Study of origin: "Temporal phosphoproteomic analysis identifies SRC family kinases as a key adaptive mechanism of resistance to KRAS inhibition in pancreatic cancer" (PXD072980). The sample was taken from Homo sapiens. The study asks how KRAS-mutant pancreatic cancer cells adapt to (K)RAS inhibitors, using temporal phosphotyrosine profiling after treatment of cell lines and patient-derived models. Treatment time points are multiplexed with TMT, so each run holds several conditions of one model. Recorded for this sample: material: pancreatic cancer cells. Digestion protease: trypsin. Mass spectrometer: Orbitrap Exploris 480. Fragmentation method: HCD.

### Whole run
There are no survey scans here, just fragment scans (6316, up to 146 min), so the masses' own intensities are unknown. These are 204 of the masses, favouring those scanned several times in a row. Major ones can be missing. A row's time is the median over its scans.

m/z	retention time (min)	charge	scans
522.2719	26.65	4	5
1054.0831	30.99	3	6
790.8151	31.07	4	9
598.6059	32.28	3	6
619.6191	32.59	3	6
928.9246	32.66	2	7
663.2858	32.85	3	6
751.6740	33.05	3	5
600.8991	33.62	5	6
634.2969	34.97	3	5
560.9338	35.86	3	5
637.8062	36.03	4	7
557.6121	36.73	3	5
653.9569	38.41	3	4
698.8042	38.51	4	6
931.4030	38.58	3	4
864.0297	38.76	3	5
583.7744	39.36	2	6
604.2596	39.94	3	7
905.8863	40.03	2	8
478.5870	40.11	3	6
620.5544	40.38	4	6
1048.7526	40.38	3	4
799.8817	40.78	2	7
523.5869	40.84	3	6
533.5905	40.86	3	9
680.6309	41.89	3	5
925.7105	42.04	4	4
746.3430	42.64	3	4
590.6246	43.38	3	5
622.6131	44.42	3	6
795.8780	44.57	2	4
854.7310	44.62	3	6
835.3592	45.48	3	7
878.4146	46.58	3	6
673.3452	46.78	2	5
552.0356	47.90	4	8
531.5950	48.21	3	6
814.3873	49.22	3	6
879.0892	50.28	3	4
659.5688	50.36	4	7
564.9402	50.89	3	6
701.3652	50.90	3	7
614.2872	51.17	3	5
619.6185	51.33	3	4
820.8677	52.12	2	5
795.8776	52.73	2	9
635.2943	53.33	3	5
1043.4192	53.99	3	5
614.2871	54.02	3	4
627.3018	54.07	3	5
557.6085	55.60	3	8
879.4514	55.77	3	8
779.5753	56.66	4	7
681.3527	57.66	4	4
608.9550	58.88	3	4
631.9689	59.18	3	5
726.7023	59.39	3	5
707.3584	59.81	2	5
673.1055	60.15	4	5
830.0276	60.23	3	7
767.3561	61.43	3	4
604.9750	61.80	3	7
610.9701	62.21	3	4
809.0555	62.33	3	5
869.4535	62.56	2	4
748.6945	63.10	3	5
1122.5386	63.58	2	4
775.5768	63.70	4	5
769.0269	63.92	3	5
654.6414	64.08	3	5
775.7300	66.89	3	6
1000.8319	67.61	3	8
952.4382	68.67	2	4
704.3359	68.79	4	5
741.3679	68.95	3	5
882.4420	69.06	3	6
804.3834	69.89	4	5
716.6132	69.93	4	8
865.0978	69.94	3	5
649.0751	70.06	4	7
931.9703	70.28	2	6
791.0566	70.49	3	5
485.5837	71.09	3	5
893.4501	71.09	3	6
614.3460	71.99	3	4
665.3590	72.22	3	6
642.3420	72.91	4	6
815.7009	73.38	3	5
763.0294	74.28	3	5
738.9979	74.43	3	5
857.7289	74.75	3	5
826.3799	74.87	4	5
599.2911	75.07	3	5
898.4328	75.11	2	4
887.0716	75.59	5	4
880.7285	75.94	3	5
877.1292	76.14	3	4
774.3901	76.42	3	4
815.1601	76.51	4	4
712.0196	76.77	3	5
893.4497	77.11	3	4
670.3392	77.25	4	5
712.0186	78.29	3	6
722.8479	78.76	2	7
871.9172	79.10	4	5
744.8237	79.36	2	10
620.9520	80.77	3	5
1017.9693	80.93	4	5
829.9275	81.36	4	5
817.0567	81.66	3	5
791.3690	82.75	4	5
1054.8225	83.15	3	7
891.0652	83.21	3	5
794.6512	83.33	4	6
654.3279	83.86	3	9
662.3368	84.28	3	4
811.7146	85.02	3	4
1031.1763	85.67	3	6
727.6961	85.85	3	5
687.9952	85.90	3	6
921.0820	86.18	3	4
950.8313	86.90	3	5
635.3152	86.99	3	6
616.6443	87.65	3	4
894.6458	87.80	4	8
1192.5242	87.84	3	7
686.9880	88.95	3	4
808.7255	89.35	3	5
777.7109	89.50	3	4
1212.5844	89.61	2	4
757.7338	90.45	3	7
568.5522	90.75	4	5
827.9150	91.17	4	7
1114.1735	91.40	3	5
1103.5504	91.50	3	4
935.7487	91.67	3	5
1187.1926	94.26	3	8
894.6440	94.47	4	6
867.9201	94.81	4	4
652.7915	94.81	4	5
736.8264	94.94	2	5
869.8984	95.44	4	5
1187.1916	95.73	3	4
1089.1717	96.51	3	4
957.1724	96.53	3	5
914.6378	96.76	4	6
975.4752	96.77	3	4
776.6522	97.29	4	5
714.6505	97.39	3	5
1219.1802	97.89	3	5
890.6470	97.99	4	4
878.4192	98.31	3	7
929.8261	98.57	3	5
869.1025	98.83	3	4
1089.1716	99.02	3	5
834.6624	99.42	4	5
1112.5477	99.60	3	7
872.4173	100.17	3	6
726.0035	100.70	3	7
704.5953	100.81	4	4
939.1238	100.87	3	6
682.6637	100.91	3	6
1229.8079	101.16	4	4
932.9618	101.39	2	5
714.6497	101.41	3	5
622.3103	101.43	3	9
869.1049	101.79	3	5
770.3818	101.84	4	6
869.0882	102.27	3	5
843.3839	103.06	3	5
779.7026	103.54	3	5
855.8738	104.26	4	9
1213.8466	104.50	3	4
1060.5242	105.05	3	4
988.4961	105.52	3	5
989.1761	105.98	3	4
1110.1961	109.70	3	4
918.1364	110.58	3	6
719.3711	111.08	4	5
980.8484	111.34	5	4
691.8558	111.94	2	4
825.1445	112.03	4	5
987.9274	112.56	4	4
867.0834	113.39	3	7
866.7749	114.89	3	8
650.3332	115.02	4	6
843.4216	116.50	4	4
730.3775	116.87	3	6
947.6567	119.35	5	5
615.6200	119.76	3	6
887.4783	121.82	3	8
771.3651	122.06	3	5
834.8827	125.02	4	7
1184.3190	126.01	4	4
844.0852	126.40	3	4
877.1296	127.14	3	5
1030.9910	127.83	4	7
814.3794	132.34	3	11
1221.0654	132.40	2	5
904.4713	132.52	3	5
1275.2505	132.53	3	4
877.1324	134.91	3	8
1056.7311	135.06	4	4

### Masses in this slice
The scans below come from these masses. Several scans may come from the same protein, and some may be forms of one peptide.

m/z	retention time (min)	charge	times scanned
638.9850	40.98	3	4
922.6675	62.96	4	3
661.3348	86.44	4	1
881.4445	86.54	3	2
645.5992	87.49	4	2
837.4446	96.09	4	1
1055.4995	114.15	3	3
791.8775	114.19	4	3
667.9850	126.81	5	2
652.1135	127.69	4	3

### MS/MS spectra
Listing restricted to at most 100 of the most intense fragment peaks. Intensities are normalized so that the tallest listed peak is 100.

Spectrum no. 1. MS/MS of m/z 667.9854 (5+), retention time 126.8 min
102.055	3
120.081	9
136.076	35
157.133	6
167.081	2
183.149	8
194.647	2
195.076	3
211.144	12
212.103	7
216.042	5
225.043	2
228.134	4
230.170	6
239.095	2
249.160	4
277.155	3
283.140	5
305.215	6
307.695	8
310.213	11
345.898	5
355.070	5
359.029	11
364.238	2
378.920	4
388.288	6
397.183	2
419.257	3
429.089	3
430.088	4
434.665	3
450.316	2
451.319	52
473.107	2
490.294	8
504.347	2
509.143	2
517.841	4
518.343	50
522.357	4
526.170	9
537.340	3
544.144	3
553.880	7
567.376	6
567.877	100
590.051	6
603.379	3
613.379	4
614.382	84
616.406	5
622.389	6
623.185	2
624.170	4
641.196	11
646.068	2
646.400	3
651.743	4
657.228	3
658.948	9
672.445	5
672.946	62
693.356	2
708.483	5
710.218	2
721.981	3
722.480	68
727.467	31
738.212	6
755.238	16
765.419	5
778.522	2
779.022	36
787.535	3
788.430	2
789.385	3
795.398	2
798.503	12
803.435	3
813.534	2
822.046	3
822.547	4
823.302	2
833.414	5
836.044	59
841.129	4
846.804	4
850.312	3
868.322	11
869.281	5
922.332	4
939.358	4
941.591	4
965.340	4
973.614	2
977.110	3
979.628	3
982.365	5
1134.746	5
Possible identities:
#1 (tmtpro)-NAIK(tmtpro)VPIVINPNAY(ph)DNLAIYK(tmtpro) (99%)
Marked peaks: 451.32 [y1], 614.38 [y2], 307.70 [y2^2], 727.47 [y3], 364.24 [y3^2], 798.50 [y4], 833.41 [y11^2], 419.26 [b1], 490.29 [b2], 603.38 [b3], 518.34 [b4^2], 1134.75 [b5], 567.88 [b5^2], 616.41 [b6^2], 672.95 [b7^2], 722.48 [b8^2], 779.02 [b9^2], 836.04 [b10^2], 941.59 [b12^2], 977.11 [b13^2], 183.15 [int PI-28], 211.14 [int PI], 212.10 [int NP], 228.13 [int IN], 249.16 [int IY-28], 277.16 [int IY], 283.14 [int PNA], 310.21 [int VPI], 397.18 [int NPNA], 473.11 [int Y(ph)DN], 526.17 [int PNAY(ph)], 537.34 [int PIVIN], 544.14 [int NAY(ph)D], 641.20 [int PNAY(ph)D], 755.24 [int PNAY(ph)DN], 136.08 [immonium Y], 216.04 [immonium Y(ph)], 305.22 [whole tag]

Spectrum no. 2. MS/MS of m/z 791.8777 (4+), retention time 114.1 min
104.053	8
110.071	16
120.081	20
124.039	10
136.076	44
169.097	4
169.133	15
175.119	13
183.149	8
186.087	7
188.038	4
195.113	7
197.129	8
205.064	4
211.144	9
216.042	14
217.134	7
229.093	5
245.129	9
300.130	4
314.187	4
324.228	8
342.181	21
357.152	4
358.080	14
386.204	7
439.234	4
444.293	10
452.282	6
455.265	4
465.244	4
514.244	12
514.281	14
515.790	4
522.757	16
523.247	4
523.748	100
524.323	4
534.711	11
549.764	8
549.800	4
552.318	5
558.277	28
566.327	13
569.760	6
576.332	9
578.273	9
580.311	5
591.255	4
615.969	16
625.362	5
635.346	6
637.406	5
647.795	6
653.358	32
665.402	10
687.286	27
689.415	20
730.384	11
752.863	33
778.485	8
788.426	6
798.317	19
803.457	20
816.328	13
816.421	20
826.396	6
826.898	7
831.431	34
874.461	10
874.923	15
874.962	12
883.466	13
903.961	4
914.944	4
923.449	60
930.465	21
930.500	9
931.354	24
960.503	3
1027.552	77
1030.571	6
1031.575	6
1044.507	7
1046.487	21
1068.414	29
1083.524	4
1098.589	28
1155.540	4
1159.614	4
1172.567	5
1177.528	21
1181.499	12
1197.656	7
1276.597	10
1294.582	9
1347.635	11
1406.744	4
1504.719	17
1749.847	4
Possible identities:
#1 (tmtpro)-FNSYNNAGM(ox)PPFPIIIHDEPTY(ph)AR (99%)
Marked peaks: 175.12 [y1], 687.29 [y5], 816.33 [y6], 931.35 [y7], 1068.41 [y8], 534.71 [y8^2], 1181.50 [y9], 591.26 [y9^2], 1294.58 [y10], 647.80 [y10^2], 1504.72 [y12], 752.86 [y12^2], 826.40 [y13^2], 874.92 [y14^2], 923.45 [y15^2], 615.97 [y15^3], 452.28 [b1], 566.33 [b2], 653.36 [b3], 816.42 [b4], 930.47 [b5], 1044.51 [b6], 1172.57 [b8], 798.32 [y6-18], 914.94 [y15-17^2], 635.35 [b3-18], 1155.54 [b8-17], 625.36 [a3], 788.43 [a4], 183.15 [int PI-28], 186.09 [int NA], 195.11 [int PP], 205.06 [int GM(ox)], 211.14 [int PI], 217.13 [int PF-28], 229.09 [int NN], 245.13 [int PF], 300.13 [int NNA], 324.23 [int PII], 342.18 [int PPF], 357.15 [int NNAG], 439.23 [int PPFP], 455.27 [int PFPI], 552.32 [int PPFPI], 665.40 [int PPFPII], 104.05 [immonium M], 110.07 [immonium H], 120.08 [immonium F], 136.08 [immonium Y], 216.04 [immonium Y(ph)], 826.90 [y13^2 isotope]

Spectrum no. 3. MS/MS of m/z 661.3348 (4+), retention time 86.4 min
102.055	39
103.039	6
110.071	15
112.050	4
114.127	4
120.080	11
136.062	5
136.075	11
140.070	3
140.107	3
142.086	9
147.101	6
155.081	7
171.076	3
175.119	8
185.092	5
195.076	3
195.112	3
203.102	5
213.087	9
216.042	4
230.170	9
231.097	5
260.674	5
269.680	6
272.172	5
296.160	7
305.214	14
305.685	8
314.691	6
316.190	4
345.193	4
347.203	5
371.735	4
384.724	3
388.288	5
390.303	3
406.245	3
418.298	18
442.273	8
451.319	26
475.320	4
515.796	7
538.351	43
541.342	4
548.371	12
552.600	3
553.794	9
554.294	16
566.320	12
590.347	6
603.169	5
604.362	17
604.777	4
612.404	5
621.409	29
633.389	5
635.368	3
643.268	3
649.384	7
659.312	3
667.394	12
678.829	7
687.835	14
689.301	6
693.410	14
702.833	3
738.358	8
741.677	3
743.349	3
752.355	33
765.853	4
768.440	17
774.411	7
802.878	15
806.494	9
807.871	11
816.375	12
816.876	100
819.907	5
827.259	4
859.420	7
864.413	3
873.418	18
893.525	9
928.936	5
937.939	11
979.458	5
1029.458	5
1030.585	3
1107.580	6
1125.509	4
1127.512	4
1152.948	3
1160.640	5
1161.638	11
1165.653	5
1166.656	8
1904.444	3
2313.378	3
Possible identities:
#1 (tmtpro)-TTSVISHTY(ph)EEIETESK(tmtpro) (99%)
Marked peaks: 451.32 [y1], 538.35 [y2], 269.68 [y2^2], 667.39 [y3], 768.44 [y4], 384.72 [y4^2], 693.41 [b4], 806.49 [b5], 893.53 [b6], 1030.59 [b7], 515.80 [b7^2], 566.32 [b8^2], 687.84 [b9^2], 752.36 [b10^2], 816.88 [b11^2], 873.42 [b12^2], 937.94 [b13^2], 260.67 [y2-18^2], 649.38 [y3-18], 678.83 [b9-18^2], 743.35 [b10-18^2], 807.87 [b11-18^2], 864.41 [b12-18^2], 928.94 [b13-18^2], 979.46 [b14-18^2], 203.10 [int ET-28], 213.09 [int ET-18], 231.10 [int ET], 603.17 [int TY(ph)EE], 102.06 [immonium E], 110.07 [immonium H], 136.08 [immonium Y], 216.04 [immonium Y(ph)], 305.21 [whole tag]

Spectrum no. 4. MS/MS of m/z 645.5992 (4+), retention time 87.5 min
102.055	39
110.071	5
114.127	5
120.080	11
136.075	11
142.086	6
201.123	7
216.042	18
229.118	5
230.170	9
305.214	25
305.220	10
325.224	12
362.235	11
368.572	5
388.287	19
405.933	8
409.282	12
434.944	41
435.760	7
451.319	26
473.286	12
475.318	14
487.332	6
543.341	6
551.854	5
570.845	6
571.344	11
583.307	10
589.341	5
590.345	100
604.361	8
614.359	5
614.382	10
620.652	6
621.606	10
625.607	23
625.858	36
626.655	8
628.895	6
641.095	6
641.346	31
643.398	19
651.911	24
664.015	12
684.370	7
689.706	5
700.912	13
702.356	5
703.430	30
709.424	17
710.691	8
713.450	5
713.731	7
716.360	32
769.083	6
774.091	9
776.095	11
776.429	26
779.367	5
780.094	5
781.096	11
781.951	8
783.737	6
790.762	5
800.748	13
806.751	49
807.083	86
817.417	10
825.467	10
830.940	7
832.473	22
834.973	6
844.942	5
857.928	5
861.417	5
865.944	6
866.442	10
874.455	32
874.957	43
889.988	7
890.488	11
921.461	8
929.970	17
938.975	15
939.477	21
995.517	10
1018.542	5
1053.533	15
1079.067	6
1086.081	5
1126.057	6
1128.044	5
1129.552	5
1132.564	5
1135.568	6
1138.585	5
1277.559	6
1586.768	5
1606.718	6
Possible identities:
#1 (tmtpro)-GLDIESY(ph)DSLERPLRK(tmtpro) (98%)
Marked peaks: 451.32 [y1], 409.28 [y4^2], 487.33 [y5^2], 325.22 [y5^3], 551.85 [y6^2], 405.93 [y7^3], 651.91 [y8^2], 434.94 [y8^3], 709.42 [y9^2], 473.29 [y9^3], 830.94 [y10^2], 874.46 [y11^2], 583.31 [y11^3], 938.98 [y12^2], 995.52 [y13^2], 664.02 [y13^3], 702.36 [y14^3], 362.24 [b1], 475.32 [b2], 590.35 [b3], 703.43 [b4], 832.47 [b5], 1277.56 [b8], 1606.72 [b11], 543.34 [y6-17^2], 643.40 [y8-17^2], 700.91 [y9-17^2], 865.94 [y11-17^2], 929.97 [y12-18^2], 641.10 [precursor-18^4], 641.35 [precursor-17^4], 201.12 [int SL], 229.12 [int LD], 102.06 [immonium E], 136.08 [immonium Y], 216.04 [immonium Y(ph)], 305.21 [whole tag], 866.44 [y11-17^2 isotope], 874.96 [y11^2 isotope], 939.48 [y12^2 isotope]

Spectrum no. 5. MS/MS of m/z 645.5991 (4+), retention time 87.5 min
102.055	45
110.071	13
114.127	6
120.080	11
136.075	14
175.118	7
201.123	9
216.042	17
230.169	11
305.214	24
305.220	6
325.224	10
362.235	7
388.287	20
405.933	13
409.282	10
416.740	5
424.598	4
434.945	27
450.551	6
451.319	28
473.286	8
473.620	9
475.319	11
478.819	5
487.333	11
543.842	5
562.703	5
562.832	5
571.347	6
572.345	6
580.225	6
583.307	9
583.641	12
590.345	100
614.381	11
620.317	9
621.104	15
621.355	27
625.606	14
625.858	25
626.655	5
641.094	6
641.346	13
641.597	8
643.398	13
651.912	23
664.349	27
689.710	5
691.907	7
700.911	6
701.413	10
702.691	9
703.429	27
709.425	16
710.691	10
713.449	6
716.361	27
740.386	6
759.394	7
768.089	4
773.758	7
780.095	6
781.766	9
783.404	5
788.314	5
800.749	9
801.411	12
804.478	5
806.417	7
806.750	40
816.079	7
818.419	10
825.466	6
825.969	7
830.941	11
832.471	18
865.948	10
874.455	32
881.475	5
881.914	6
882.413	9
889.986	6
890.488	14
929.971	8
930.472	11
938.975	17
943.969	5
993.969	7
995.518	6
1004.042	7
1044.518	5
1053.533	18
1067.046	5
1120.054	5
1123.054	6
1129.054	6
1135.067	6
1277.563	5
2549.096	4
The same precursor as scan 4 and at about the same time. Recurring here: that scan's y8^3, y9^2, y9^3, y10^2, y11^2, y11^3, y12^2 and y13^2.
Possible identities:
#1 (tmtpro)-GLDIESY(ph)DSLERPLRK(tmtpro) (95%)
Marked peaks: 451.32 [y1], 409.28 [y4^2], 487.33 [y5^2], 325.22 [y5^3], 405.93 [y7^3], 651.91 [y8^2], 434.95 [y8^3], 709.43 [y9^2], 473.29 [y9^3], 830.94 [y10^2], 874.46 [y11^2], 583.31 [y11^3], 938.98 [y12^2], 995.52 [y13^2], 362.24 [b1], 475.32 [b2], 590.35 [b3], 703.43 [b4], 832.47 [b5], 1277.56 [b8], 881.91 [b12^2], 478.82 [y5-17^2], 643.40 [y8-17^2], 700.91 [y9-17^2], 865.95 [y11-17^2], 929.97 [y12-18^2], 930.47 [y12-17^2], 1044.52 [y14-17^2], 804.48 [a5], 621.10 [precursor-98^4], 641.09 [precursor-18^4], 641.35 [precursor-17^4], 201.12 [int SL], 102.06 [immonium E], 136.08 [immonium Y], 216.04 [immonium Y(ph)], 305.21 [whole tag], 473.62 [y9^3 isotope], 583.64 [y11^3 isotope], 621.36 [precursor-98^4 isotope], 641.60 [precursor-17^4 isotope], 882.41 [b12^2 isotope]

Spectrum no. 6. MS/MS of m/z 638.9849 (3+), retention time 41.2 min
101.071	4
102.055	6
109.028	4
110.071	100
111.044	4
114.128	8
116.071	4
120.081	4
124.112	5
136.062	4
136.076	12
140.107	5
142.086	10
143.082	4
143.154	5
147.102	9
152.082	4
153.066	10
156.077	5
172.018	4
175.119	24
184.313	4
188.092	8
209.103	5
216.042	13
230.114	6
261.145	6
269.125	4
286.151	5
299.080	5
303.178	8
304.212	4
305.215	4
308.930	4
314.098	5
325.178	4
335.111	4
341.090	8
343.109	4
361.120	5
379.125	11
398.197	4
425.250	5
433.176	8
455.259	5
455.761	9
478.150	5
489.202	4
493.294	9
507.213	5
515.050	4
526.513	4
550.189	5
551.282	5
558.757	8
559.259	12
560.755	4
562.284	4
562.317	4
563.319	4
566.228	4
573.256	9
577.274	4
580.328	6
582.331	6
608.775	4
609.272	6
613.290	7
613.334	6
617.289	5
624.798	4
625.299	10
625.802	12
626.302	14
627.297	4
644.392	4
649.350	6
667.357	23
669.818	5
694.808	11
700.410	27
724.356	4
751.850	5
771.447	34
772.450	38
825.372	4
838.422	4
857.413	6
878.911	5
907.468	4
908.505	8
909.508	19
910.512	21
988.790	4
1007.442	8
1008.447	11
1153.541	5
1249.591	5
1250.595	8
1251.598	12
Possible identities:
#1 (tmtpro)-STSSPY(ph)HAGNLLQR (99%)
Marked peaks: 175.12 [y1], 303.18 [y2], 700.41 [y6], 771.45 [y7], 908.51 [y8], 624.80 [y10^2], 493.29 [b2], 580.33 [b3], 667.36 [b4], 1007.44 [b6], 286.15 [y2-17], 562.32 [b3-18], 649.35 [b4-18], 478.15 [int PY(ph)H], 101.07 [immonium Q], 110.07 [immonium H], 136.08 [immonium Y], 216.04 [immonium Y(ph)], 305.22 [whole tag]

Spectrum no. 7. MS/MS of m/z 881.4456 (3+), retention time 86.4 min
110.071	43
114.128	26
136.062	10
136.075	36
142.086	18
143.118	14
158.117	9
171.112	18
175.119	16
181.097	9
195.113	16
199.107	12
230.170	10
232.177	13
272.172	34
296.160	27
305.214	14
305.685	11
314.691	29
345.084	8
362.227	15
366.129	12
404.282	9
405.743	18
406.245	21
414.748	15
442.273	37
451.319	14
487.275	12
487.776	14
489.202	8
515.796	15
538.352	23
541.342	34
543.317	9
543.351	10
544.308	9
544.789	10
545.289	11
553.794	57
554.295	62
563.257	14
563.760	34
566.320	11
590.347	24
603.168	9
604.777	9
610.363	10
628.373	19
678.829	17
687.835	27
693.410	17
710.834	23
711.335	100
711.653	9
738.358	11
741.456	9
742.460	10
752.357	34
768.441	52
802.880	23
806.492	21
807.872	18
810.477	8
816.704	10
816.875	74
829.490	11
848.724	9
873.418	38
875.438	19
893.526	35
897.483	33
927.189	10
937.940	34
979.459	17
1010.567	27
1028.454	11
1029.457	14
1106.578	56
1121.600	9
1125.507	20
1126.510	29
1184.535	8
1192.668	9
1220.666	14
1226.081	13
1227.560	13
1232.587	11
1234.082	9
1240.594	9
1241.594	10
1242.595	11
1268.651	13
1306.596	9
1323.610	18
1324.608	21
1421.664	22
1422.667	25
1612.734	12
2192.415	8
Same neutral mass as scan 3, at another charge and at about the same time. Shared peaks include that scan's b9^2, b10^2, b11^2, b12^2, b13^2, y1, y2 and y4.
Possible identities:
#1 (tmtpro)-TTSVISHTY(ph)EEIETESK(tmtpro) (99%)
Marked peaks: 451.32 [y1], 538.35 [y2], 768.44 [y4], 897.48 [y5], 1010.57 [y6], 1268.65 [y8], 1612.73 [y10], 693.41 [b4], 806.49 [b5], 893.53 [b6], 515.80 [b7^2], 566.32 [b8^2], 687.84 [b9^2], 752.36 [b10^2], 816.88 [b11^2], 873.42 [b12^2], 937.94 [b13^2], 1121.60 [y7-18], 678.83 [b9-18^2], 807.87 [b11-18^2], 979.46 [b14-18^2], 875.44 [precursor-18^3], 603.17 [int TY(ph)EE], 110.07 [immonium H], 136.08 [immonium Y], 305.21 [whole tag]

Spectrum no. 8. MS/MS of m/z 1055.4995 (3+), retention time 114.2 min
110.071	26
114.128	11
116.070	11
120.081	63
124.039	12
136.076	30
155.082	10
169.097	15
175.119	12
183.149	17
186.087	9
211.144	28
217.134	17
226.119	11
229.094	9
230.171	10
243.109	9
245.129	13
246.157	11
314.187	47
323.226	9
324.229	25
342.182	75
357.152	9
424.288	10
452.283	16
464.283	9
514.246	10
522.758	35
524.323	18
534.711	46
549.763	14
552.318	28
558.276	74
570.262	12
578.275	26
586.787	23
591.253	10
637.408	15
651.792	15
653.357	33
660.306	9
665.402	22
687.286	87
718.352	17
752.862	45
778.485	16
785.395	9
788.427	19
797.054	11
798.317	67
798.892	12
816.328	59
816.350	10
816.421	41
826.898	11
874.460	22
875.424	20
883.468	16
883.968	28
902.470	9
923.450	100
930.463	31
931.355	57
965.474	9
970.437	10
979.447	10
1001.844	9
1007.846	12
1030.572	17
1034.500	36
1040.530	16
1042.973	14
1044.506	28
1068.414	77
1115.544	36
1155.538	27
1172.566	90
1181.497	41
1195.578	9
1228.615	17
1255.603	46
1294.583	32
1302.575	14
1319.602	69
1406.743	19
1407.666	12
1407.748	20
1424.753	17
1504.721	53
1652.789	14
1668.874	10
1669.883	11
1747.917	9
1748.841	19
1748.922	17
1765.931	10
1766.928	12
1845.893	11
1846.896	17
The same neutral mass as scan 2, in a different charge state and at about the same time. The peaks in common include scan 2's y8, y8^2, y9, y9^2, y10, y12, y12^2 and y15^2.
Possible identities:
#1 (tmtpro)-FNSYNNAGM(ox)PPFPIIIHDEPTY(ph)AR (99%)
Marked peaks: 175.12 [y1], 246.16 [y2], 687.29 [y5], 816.33 [y6], 931.36 [y7], 1068.41 [y8], 534.71 [y8^2], 1181.50 [y9], 591.25 [y9^2], 1294.58 [y10], 1407.67 [y11], 1504.72 [y12], 752.86 [y12^2], 1748.84 [y14], 1845.89 [y15], 923.45 [y15^2], 452.28 [b1], 653.36 [b3], 816.42 [b4], 930.46 [b5], 1044.51 [b6], 1115.54 [b7], 1172.57 [b8], 1319.60 [b9], 798.32 [y6-18], 1155.54 [b8-17], 1255.60 [b9-64], 1302.58 [b9-17], 424.29 [a1], 788.43 [a4], 902.47 [a5], 183.15 [int PI-28], 186.09 [int NA], 211.14 [int PI], 217.13 [int PF-28], 229.09 [int NN], 243.11 [int NAG], 245.13 [int PF], 324.23 [int PII], 342.18 [int PPF], 357.15 [int NNAG], 552.32 [int PPFPI], 665.40 [int PPFPII], 110.07 [immonium H], 120.08 [immonium F], 136.08 [immonium Y], 1846.90 [y15 isotope]

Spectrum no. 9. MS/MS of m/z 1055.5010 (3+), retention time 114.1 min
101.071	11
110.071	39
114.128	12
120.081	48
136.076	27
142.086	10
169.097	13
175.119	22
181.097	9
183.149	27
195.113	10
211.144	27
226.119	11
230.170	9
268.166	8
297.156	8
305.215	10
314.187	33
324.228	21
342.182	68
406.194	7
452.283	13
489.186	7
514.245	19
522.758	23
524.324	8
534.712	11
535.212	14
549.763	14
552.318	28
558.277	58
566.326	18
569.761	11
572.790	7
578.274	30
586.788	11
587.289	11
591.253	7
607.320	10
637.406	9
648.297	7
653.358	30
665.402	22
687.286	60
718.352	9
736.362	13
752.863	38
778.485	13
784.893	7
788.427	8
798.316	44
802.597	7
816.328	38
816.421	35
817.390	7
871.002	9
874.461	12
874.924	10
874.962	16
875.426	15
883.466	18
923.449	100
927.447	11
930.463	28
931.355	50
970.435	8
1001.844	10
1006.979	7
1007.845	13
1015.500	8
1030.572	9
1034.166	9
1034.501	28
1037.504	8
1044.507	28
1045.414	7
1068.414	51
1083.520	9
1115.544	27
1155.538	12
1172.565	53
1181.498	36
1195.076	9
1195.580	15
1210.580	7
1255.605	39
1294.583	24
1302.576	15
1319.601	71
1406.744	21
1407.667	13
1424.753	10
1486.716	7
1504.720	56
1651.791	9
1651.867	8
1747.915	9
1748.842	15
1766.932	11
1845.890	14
The same neutral mass as scan 2, at another charge and at about the same time. Shared peaks include that scan's y8^2, y9, y9^2, y10, y12, y12^2, y14^2 and y15^2.
Possible identities:
#1 (tmtpro)-FNSYNNAGM(ox)PPFPIIIHDEPTY(ph)AR (99%)
Marked peaks: 175.12 [y1], 489.19 [y3], 687.29 [y5], 816.33 [y6], 931.36 [y7], 1068.41 [y8], 534.71 [y8^2], 1181.50 [y9], 591.25 [y9^2], 1294.58 [y10], 1407.67 [y11], 1504.72 [y12], 752.86 [y12^2], 1651.79 [y13], 1748.84 [y14], 874.92 [y14^2], 1845.89 [y15], 923.45 [y15^2], 452.28 [b1], 566.33 [b2], 653.36 [b3], 816.42 [b4], 930.46 [b5], 1044.51 [b6], 1115.54 [b7], 1172.57 [b8], 1319.60 [b9], 798.32 [y6-18], 1486.72 [y12-18], 817.39 [y13-18^2], 1155.54 [b8-17], 1255.61 [b9-64], 1302.58 [b9-17], 788.43 [a4], 1034.17 [precursor-64^3], 183.15 [int PI-28], 195.11 [int PP], 211.14 [int PI], 324.23 [int PII], 342.18 [int PPF], 552.32 [int PPFPI], 665.40 [int PPFPII], 110.07 [immonium H], 120.08 [immonium F], 136.08 [immonium Y], 305.22 [whole tag], 535.21 [y8^2 isotope], 875.43 [y14^2 isotope], 1034.50 [precursor-64^3 isotope]

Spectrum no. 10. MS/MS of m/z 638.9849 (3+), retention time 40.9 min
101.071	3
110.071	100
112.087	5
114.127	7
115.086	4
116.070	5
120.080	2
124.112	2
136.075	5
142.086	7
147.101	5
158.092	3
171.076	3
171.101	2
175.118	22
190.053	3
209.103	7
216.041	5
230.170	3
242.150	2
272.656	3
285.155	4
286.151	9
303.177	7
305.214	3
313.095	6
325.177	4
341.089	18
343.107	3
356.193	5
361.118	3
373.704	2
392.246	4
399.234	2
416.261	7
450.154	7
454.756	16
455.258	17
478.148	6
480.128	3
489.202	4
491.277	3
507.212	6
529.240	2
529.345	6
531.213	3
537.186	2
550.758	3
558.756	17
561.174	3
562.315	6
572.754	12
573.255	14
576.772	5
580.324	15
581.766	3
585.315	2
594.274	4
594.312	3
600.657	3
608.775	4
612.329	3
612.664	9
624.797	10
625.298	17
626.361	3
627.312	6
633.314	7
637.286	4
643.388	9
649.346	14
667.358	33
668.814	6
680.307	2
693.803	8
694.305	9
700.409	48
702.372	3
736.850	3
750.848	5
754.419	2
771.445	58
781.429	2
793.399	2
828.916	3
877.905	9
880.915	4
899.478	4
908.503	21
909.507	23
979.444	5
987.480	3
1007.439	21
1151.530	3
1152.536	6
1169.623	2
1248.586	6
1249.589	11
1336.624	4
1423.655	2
The same precursor as scan 6 and at about the same time. Recurring here: scan 6's b4, b6, y1, y2, y6, y7, y8 and y10^2.
Possible identities:
#1 (tmtpro)-STSSPY(ph)HAGNLLQR (99%)
Marked peaks: 175.12 [y1], 303.18 [y2], 416.26 [y3], 529.35 [y4], 643.39 [y5], 700.41 [y6], 771.45 [y7], 908.50 [y8], 454.76 [y8^2], 1151.53 [y9], 1248.59 [y10], 624.80 [y10^2], 392.25 [b1], 580.32 [b3], 667.36 [b4], 1007.44 [b6], 572.75 [b7^2], 693.80 [b10^2], 158.09 [y1-17], 286.15 [y2-17], 399.23 [y3-17], 626.36 [y5-17], 754.42 [y7-17], 562.32 [b3-18], 649.35 [b4-18], 979.44 [a6], 633.31 [precursor-17^3], 209.10 [int HA], 242.15 [int LQ], 285.16 [int GNL], 313.10 [int PY(ph)-28], 341.09 [int PY(ph)], 356.19 [int AGNL], 478.15 [int PY(ph)H], 101.07 [immonium Q], 110.07 [immonium H], 112.09 [immonium R-17], 136.08 [immonium Y], 216.04 [immonium Y(ph)], 305.21 [whole tag], 455.26 [y8^2 isotope], 573.26 [b7^2 isotope], 694.31 [b10^2 isotope], 909.51 [y8 isotope]

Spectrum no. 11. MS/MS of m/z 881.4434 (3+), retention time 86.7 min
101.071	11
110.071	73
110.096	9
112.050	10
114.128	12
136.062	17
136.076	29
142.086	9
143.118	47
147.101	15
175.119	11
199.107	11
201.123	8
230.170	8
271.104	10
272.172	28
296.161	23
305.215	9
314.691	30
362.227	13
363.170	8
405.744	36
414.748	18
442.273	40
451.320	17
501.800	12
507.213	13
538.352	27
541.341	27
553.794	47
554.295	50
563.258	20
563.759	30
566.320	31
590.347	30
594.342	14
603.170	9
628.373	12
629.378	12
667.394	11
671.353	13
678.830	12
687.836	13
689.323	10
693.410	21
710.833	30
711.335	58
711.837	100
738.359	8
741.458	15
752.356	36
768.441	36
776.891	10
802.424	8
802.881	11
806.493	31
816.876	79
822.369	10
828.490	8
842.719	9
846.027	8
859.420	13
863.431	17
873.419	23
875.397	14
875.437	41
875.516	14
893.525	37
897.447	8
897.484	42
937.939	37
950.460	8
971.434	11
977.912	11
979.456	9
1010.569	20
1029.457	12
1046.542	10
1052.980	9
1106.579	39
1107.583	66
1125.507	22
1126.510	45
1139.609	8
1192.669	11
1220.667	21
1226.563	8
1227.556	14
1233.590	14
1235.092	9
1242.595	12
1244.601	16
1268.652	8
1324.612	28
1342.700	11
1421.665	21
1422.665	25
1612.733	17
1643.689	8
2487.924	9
The same neutral mass as scan 3, in a different charge state and at about the same time. The peaks in common include that scan's b10^2, b11^2, b12^2, b13^2, y1, y2, y3 and y4.
Possible identities:
#1 (tmtpro)-TTSVISHTY(ph)EEIETESK(tmtpro) (99%)
Marked peaks: 451.32 [y1], 538.35 [y2], 667.39 [y3], 768.44 [y4], 897.48 [y5], 1010.57 [y6], 1139.61 [y7], 1268.65 [y8], 1612.73 [y10], 875.40 [y11^2], 594.34 [b3], 693.41 [b4], 806.49 [b5], 893.53 [b6], 566.32 [b8^2], 687.84 [b9^2], 752.36 [b10^2], 816.88 [b11^2], 873.42 [b12^2], 937.94 [b13^2], 1052.98 [b15^2], 875.52 [b6-18], 678.83 [b9-18^2], 979.46 [b14-18^2], 875.44 [precursor-18^3], 603.17 [int TY(ph)EE], 110.07 [immonium H], 136.08 [immonium Y], 305.22 [whole tag]

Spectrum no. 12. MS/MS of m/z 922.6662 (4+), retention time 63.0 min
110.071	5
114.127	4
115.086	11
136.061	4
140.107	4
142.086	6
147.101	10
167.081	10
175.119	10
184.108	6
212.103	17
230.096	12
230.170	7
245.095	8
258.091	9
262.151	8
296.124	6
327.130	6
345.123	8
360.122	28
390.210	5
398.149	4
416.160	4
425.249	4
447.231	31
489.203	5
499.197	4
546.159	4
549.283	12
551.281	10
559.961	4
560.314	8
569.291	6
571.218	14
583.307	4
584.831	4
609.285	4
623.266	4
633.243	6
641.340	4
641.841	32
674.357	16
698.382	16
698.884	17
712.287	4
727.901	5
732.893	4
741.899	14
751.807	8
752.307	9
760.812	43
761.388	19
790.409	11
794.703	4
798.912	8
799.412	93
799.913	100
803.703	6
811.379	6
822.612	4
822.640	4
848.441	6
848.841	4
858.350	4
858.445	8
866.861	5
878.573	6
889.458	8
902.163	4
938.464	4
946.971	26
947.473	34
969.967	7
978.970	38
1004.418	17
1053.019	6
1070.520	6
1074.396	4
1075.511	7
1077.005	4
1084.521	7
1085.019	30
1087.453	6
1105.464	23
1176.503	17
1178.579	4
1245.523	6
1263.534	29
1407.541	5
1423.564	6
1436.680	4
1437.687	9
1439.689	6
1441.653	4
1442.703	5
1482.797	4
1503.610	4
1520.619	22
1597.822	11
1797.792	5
Possible identities:
#1 (tmtpro)-EDGK(tmtpro)EDISDPM(ox)DPNPC(cam)SATY(ph)SNLGQSR (99%)
Marked peaks: 175.12 [y1], 262.15 [y2], 390.21 [y3], 447.23 [y4], 560.31 [y5], 674.36 [y6], 761.39 [y7], 1004.42 [y8], 1105.46 [y9], 1176.50 [y10], 1263.53 [y11], 1423.56 [y12], 712.29 [y12^2], 1520.62 [y13], 760.81 [y13^2], 549.28 [b2], 641.84 [b6^2], 698.38 [b7^2], 1482.80 [b8], 741.90 [b8^2], 1597.82 [b9], 799.41 [b9^2], 978.97 [b12^2], 1084.52 [b14^2], 1087.45 [y9-18], 1245.52 [y11-18], 623.27 [y11-18^2], 751.81 [y13-18^2], 732.89 [b8-18^2], 790.41 [b9-18^2], 969.97 [b12-18^2], 1075.51 [b14-18^2], 184.11 [int PN-28], 212.10 [int PN], 230.10 [int PC(cam)-28], 245.10 [int PM(ox)], 258.09 [int PC(cam)], 327.13 [int DPN], 345.12 [int PC(cam)S], 360.12 [int DPM(ox)], 416.16 [int PC(cam)SA], 546.16 [int TY(ph)SN], 571.22 [int PM(ox)DPN], 698.88 [b7^2 isotope], 752.31 [y13-18^2 isotope], 799.91 [b9^2 isotope]

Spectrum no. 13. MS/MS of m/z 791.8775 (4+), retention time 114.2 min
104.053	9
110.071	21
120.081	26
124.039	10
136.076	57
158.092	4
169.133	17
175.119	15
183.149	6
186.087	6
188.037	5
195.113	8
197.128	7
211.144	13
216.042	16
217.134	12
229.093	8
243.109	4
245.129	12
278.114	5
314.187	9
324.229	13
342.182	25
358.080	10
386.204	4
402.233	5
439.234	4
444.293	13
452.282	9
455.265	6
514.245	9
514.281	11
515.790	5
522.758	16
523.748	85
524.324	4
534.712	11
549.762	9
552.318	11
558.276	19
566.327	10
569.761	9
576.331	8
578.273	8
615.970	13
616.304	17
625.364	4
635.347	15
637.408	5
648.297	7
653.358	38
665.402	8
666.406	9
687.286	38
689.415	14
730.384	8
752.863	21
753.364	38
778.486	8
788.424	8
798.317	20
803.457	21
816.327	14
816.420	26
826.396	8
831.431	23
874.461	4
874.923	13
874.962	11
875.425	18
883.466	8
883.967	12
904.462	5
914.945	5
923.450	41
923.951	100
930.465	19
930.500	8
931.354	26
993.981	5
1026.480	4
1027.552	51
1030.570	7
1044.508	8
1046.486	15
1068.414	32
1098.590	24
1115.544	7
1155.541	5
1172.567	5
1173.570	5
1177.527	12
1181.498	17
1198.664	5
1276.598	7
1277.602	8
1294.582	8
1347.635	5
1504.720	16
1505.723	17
Same neutral mass as scan 9, at another charge and at about the same time. Shared peaks include scan 9's y8, y8^2, y9, y10, y12, y12^2, y14^2 and y15^2.
Possible identities:
#1 (tmtpro)-FNSYNNAGM(ox)PPFPIIIHDEPTY(ph)AR (99%)
Marked peaks: 175.12 [y1], 687.29 [y5], 816.33 [y6], 931.35 [y7], 1068.41 [y8], 534.71 [y8^2], 1181.50 [y9], 1294.58 [y10], 1504.72 [y12], 752.86 [y12^2], 826.40 [y13^2], 874.92 [y14^2], 923.45 [y15^2], 615.97 [y15^3], 452.28 [b1], 566.33 [b2], 653.36 [b3], 816.42 [b4], 930.47 [b5], 1044.51 [b6], 1115.54 [b7], 1172.57 [b8], 158.09 [y1-17], 798.32 [y6-18], 914.95 [y15-17^2], 635.35 [b3-18], 1155.54 [b8-17], 625.36 [a3], 788.42 [a4], 243.11 [int NAG], 324.23 [int PII], 342.18 [int PPF], 439.23 [int PPFP], 455.27 [int PFPI], 552.32 [int PPFPI], 665.40 [int PPFPII], 104.05 [immonium M], 110.07 [immonium H], 120.08 [immonium F], 136.08 [immonium Y], 216.04 [immonium Y(ph)], 616.30 [y15^3 isotope], 753.36 [y12^2 isotope], 875.43 [y14^2 isotope], 1173.57 [b8 isotope], 1505.72 [y12 isotope]

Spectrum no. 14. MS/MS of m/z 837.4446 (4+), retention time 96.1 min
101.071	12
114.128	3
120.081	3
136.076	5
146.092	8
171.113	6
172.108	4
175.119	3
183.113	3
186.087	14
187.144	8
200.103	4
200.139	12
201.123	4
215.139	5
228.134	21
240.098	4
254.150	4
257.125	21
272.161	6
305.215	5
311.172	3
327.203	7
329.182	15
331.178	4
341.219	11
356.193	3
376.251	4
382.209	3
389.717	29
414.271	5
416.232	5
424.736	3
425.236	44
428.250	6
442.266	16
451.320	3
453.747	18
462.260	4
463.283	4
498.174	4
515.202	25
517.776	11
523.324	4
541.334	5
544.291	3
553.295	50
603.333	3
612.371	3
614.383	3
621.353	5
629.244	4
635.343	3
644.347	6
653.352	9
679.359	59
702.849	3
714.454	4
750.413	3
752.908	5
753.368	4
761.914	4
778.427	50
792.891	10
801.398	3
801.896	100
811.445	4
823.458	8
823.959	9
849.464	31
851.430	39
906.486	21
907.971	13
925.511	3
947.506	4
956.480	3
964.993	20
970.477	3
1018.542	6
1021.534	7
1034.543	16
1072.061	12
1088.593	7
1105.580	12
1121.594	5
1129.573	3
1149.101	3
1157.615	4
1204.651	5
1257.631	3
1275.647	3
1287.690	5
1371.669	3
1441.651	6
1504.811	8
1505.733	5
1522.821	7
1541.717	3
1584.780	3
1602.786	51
Possible identities:
#1 (tmtpro)-ASTDVAGQAVTINLVPTEEQAK(tmtpro)PY(ph)R (99%)
Marked peaks: 175.12 [y1], 515.20 [y3], 947.51 [y4], 1018.54 [y5], 1275.65 [y7], 702.85 [y8^2], 1505.73 [y9], 753.37 [y9^2], 1602.79 [y10], 801.90 [y10^2], 851.43 [y11^2], 907.97 [y12^2], 964.99 [y13^2], 1021.53 [y14^2], 1072.06 [y15^2], 1121.59 [y16^2], 376.25 [b1], 463.28 [b2], 679.36 [b4], 778.43 [b5], 849.46 [b6], 906.49 [b7], 1034.54 [b8], 1105.58 [b9], 1204.65 [b10], 498.17 [y3-17], 1129.57 [y6-17], 1257.63 [y7-18], 1584.78 [y10-18], 792.89 [y10-18^2], 956.48 [y13-17^2], 1287.69 [b11-18], 171.11 [int VA], 172.11 [int QA-28], 183.11 [int VT-18], 186.09 [int GQ], 187.14 [int TI-28], 200.10 [int QA], 200.14 [int IN-28], 201.12 [int VT], 215.14 [int TI], 228.13 [int IN], 254.15 [int AVT-18], 257.13 [int AGQ], 272.16 [int AVT], 311.17 [int TIN-18], 327.20 [int NLV], 329.18 [int TIN], 341.22 [int INL], 356.19 [int VAGQ], 428.25 [int VTIN], 442.27 [int TINL], 101.07 [immonium Q], 136.08 [immonium Y], 305.22 [whole tag]

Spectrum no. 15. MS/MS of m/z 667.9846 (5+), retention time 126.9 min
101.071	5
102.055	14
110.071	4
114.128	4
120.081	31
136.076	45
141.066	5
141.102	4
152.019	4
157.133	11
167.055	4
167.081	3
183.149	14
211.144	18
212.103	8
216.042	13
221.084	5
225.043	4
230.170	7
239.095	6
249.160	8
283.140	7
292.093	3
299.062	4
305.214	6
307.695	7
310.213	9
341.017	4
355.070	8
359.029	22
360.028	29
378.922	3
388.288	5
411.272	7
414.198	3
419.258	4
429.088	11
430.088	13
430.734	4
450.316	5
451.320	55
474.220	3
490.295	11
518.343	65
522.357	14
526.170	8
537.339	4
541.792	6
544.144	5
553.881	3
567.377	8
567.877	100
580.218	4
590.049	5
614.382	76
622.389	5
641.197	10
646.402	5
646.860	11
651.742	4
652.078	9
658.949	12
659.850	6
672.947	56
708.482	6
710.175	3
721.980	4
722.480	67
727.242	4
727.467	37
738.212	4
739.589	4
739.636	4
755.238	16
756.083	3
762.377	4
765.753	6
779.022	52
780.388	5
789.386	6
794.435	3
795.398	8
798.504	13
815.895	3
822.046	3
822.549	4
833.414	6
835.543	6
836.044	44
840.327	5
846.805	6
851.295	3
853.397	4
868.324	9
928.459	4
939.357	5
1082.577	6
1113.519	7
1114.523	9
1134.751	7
The same precursor as scan 1 and at about the same time. Shared peaks include scan 1's b9^2, b10^2, y1, y2, y2^2, y3, y4 and y11^2.
Possible identities:
#1 (tmtpro)-NAIK(tmtpro)VPIVINPNAY(ph)DNLAIYK(tmtpro) (99%)
Marked peaks: 451.32 [y1], 614.38 [y2], 307.70 [y2^2], 727.47 [y3], 798.50 [y4], 833.41 [y11^2], 419.26 [b1], 490.30 [b2], 518.34 [b4^2], 1134.75 [b5], 567.88 [b5^2], 672.95 [b7^2], 722.48 [b8^2], 779.02 [b9^2], 836.04 [b10^2], 183.15 [int PI-28], 211.14 [int PI], 212.10 [int NP], 283.14 [int PNA], 310.21 [int VPI], 414.20 [int DNLA], 526.17 [int PNAY(ph)], 537.34 [int PIVIN], 544.14 [int NAY(ph)D], 641.20 [int PNAY(ph)D], 755.24 [int PNAY(ph)DN], 136.08 [immonium Y], 216.04 [immonium Y(ph)], 305.21 [whole tag]

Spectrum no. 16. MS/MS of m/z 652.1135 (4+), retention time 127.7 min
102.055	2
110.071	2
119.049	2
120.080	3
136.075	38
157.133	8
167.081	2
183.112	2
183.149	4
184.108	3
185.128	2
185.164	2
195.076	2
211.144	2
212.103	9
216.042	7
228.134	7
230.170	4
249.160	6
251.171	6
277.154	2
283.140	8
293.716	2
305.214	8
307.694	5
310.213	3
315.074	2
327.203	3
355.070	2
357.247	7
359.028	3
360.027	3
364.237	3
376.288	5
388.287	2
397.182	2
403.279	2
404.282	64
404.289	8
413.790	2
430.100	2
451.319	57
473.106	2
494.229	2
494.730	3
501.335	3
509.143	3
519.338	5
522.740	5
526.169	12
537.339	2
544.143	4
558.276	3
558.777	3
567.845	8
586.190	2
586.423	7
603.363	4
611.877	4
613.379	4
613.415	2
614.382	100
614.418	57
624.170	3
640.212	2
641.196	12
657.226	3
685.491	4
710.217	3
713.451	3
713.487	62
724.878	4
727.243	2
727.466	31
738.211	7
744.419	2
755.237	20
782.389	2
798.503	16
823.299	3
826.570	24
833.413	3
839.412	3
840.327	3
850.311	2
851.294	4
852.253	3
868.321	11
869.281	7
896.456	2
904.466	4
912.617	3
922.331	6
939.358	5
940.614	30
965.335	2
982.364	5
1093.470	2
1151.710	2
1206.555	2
Against scan 15, this peptide measures about 730.46 Da lighter. The peaks in common include that scan's y1, y2, y2^2, y3, y4 and y11^2. Moved by the same mass: scan 15's b5 to 404.28 (b1 here).
Possible identities:
#1 (tmtpro)-VPIVINPNAY(ph)DNLAIYK(tmtpro) (99%)
Marked peaks: 451.32 [y1], 614.38 [y2], 307.69 [y2^2], 727.47 [y3], 364.24 [y3^2], 798.50 [y4], 833.41 [y11^2], 404.28 [b1], 501.34 [b2], 614.42 [b3], 713.49 [b4], 826.57 [b5], 940.61 [b6], 1151.71 [b8], 376.29 [a1], 586.42 [a3], 685.49 [a4], 912.62 [a6], 157.13 [int LA-28], 183.15 [int PI-28], 184.11 [int NP-28], 185.13 [int LA], 211.14 [int PI], 212.10 [int NP], 228.13 [int IN], 249.16 [int IY-28], 277.15 [int IY], 283.14 [int PNA], 310.21 [int PIV], 315.07 [int AY(ph)], 327.20 [int VIN], 397.18 [int NPNA], 430.10 [int AY(ph)D], 473.11 [int Y(ph)DN], 526.17 [int PNAY(ph)], 537.34 [int PIVIN], 544.14 [int NAY(ph)D], 586.19 [int Y(ph)DNL], 641.20 [int PNAY(ph)D], 755.24 [int PNAY(ph)DN], 136.08 [immonium Y], 216.04 [immonium Y(ph)], 305.21 [whole tag]

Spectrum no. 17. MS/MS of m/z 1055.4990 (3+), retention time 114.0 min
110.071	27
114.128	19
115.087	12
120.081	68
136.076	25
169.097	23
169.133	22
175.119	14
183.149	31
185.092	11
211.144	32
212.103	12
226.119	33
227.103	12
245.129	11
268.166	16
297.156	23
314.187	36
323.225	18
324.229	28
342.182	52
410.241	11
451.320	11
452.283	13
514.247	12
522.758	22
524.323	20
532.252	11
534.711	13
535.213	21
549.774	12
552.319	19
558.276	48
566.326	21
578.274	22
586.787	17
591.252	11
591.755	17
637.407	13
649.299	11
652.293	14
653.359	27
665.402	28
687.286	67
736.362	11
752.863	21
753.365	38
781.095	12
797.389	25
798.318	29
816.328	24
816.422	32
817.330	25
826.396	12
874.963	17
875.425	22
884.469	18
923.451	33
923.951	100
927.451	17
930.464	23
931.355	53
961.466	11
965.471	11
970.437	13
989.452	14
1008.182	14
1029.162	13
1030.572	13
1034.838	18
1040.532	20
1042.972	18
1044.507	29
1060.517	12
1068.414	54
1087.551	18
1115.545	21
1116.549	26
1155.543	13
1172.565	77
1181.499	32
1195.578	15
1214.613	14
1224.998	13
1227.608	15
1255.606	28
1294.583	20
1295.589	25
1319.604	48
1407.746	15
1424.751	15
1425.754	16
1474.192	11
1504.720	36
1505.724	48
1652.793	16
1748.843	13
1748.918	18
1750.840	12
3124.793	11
Same precursor as scan 8 and at about the same time. The peaks in common include scan 8's y8^2, y9, y9^2, y10, y12, y12^2, y14 and y15^2.
Possible identities:
#1 (tmtpro)-FNSYNNAGM(ox)PPFPIIIHDEPTY(ph)AR (99%)
Marked peaks: 175.12 [y1], 687.29 [y5], 816.33 [y6], 931.36 [y7], 1068.41 [y8], 534.71 [y8^2], 1181.50 [y9], 591.25 [y9^2], 1294.58 [y10], 1504.72 [y12], 752.86 [y12^2], 826.40 [y13^2], 1748.84 [y14], 923.45 [y15^2], 452.28 [b1], 566.33 [b2], 653.36 [b3], 816.42 [b4], 930.46 [b5], 1044.51 [b6], 1115.55 [b7], 1172.57 [b8], 1319.60 [b9], 798.32 [y6-18], 1155.54 [b8-17], 1255.61 [b9-64], 1087.55 [a7], 324.23 [int PII], 342.18 [int PPF], 552.32 [int PPFPI], 665.40 [int PPFPII], 110.07 [immonium H], 120.08 [immonium F], 136.08 [immonium Y], 753.37 [y12^2 isotope], 817.33 [y6 isotope], 1116.55 [b7 isotope], 1295.59 [y10 isotope], 1505.72 [y12 isotope]

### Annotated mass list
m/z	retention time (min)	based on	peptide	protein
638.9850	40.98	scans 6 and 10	(tmtpro)-STSSPY(ph)HAGNLLQR	PEAK1
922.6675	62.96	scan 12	(tmtpro)-EDGK(tmtpro)EDISDPM(ox)DPNPC(cam)SATY(ph)SNLGQSR	PEAK1
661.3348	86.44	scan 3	(tmtpro)-TTSVISHTY(ph)EEIETESK(tmtpro)	PEAK1
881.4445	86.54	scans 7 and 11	(tmtpro)-TTSVISHTY(ph)EEIETESK(tmtpro)	PEAK1
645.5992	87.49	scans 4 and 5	(tmtpro)-GLDIESY(ph)DSLERPLRK(tmtpro)	PEAK1
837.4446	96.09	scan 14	(tmtpro)-ASTDVAGQAVTINLVPTEEQAK(tmtpro)PY(ph)R	PEAK1
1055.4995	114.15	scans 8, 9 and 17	(tmtpro)-FNSYNNAGM(ox)PPFPIIIHDEPTY(ph)AR	PEAK1
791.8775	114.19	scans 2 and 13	(tmtpro)-FNSYNNAGM(ox)PPFPIIIHDEPTY(ph)AR	PEAK1
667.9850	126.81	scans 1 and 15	(tmtpro)-NAIK(tmtpro)VPIVINPNAY(ph)DNLAIYK(tmtpro)	PEAK1
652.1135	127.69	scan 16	(tmtpro)-VPIVINPNAY(ph)DNLAIYK(tmtpro)	PEAK1

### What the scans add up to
- Scans 1, 2, 3, 4, 5, 6, 7, 8, 9, 10, 11, 12, 13, 14, 15, 16 and 17: 8 peptides of Inactive tyrosine-protein kinase PEAK1 (PEAK1, Q9H792). These scans cover residues 439-463, 595-618, 622-642, 657-673, 875-888, 1088-1114 and 1209-1224 of its 1746 residues.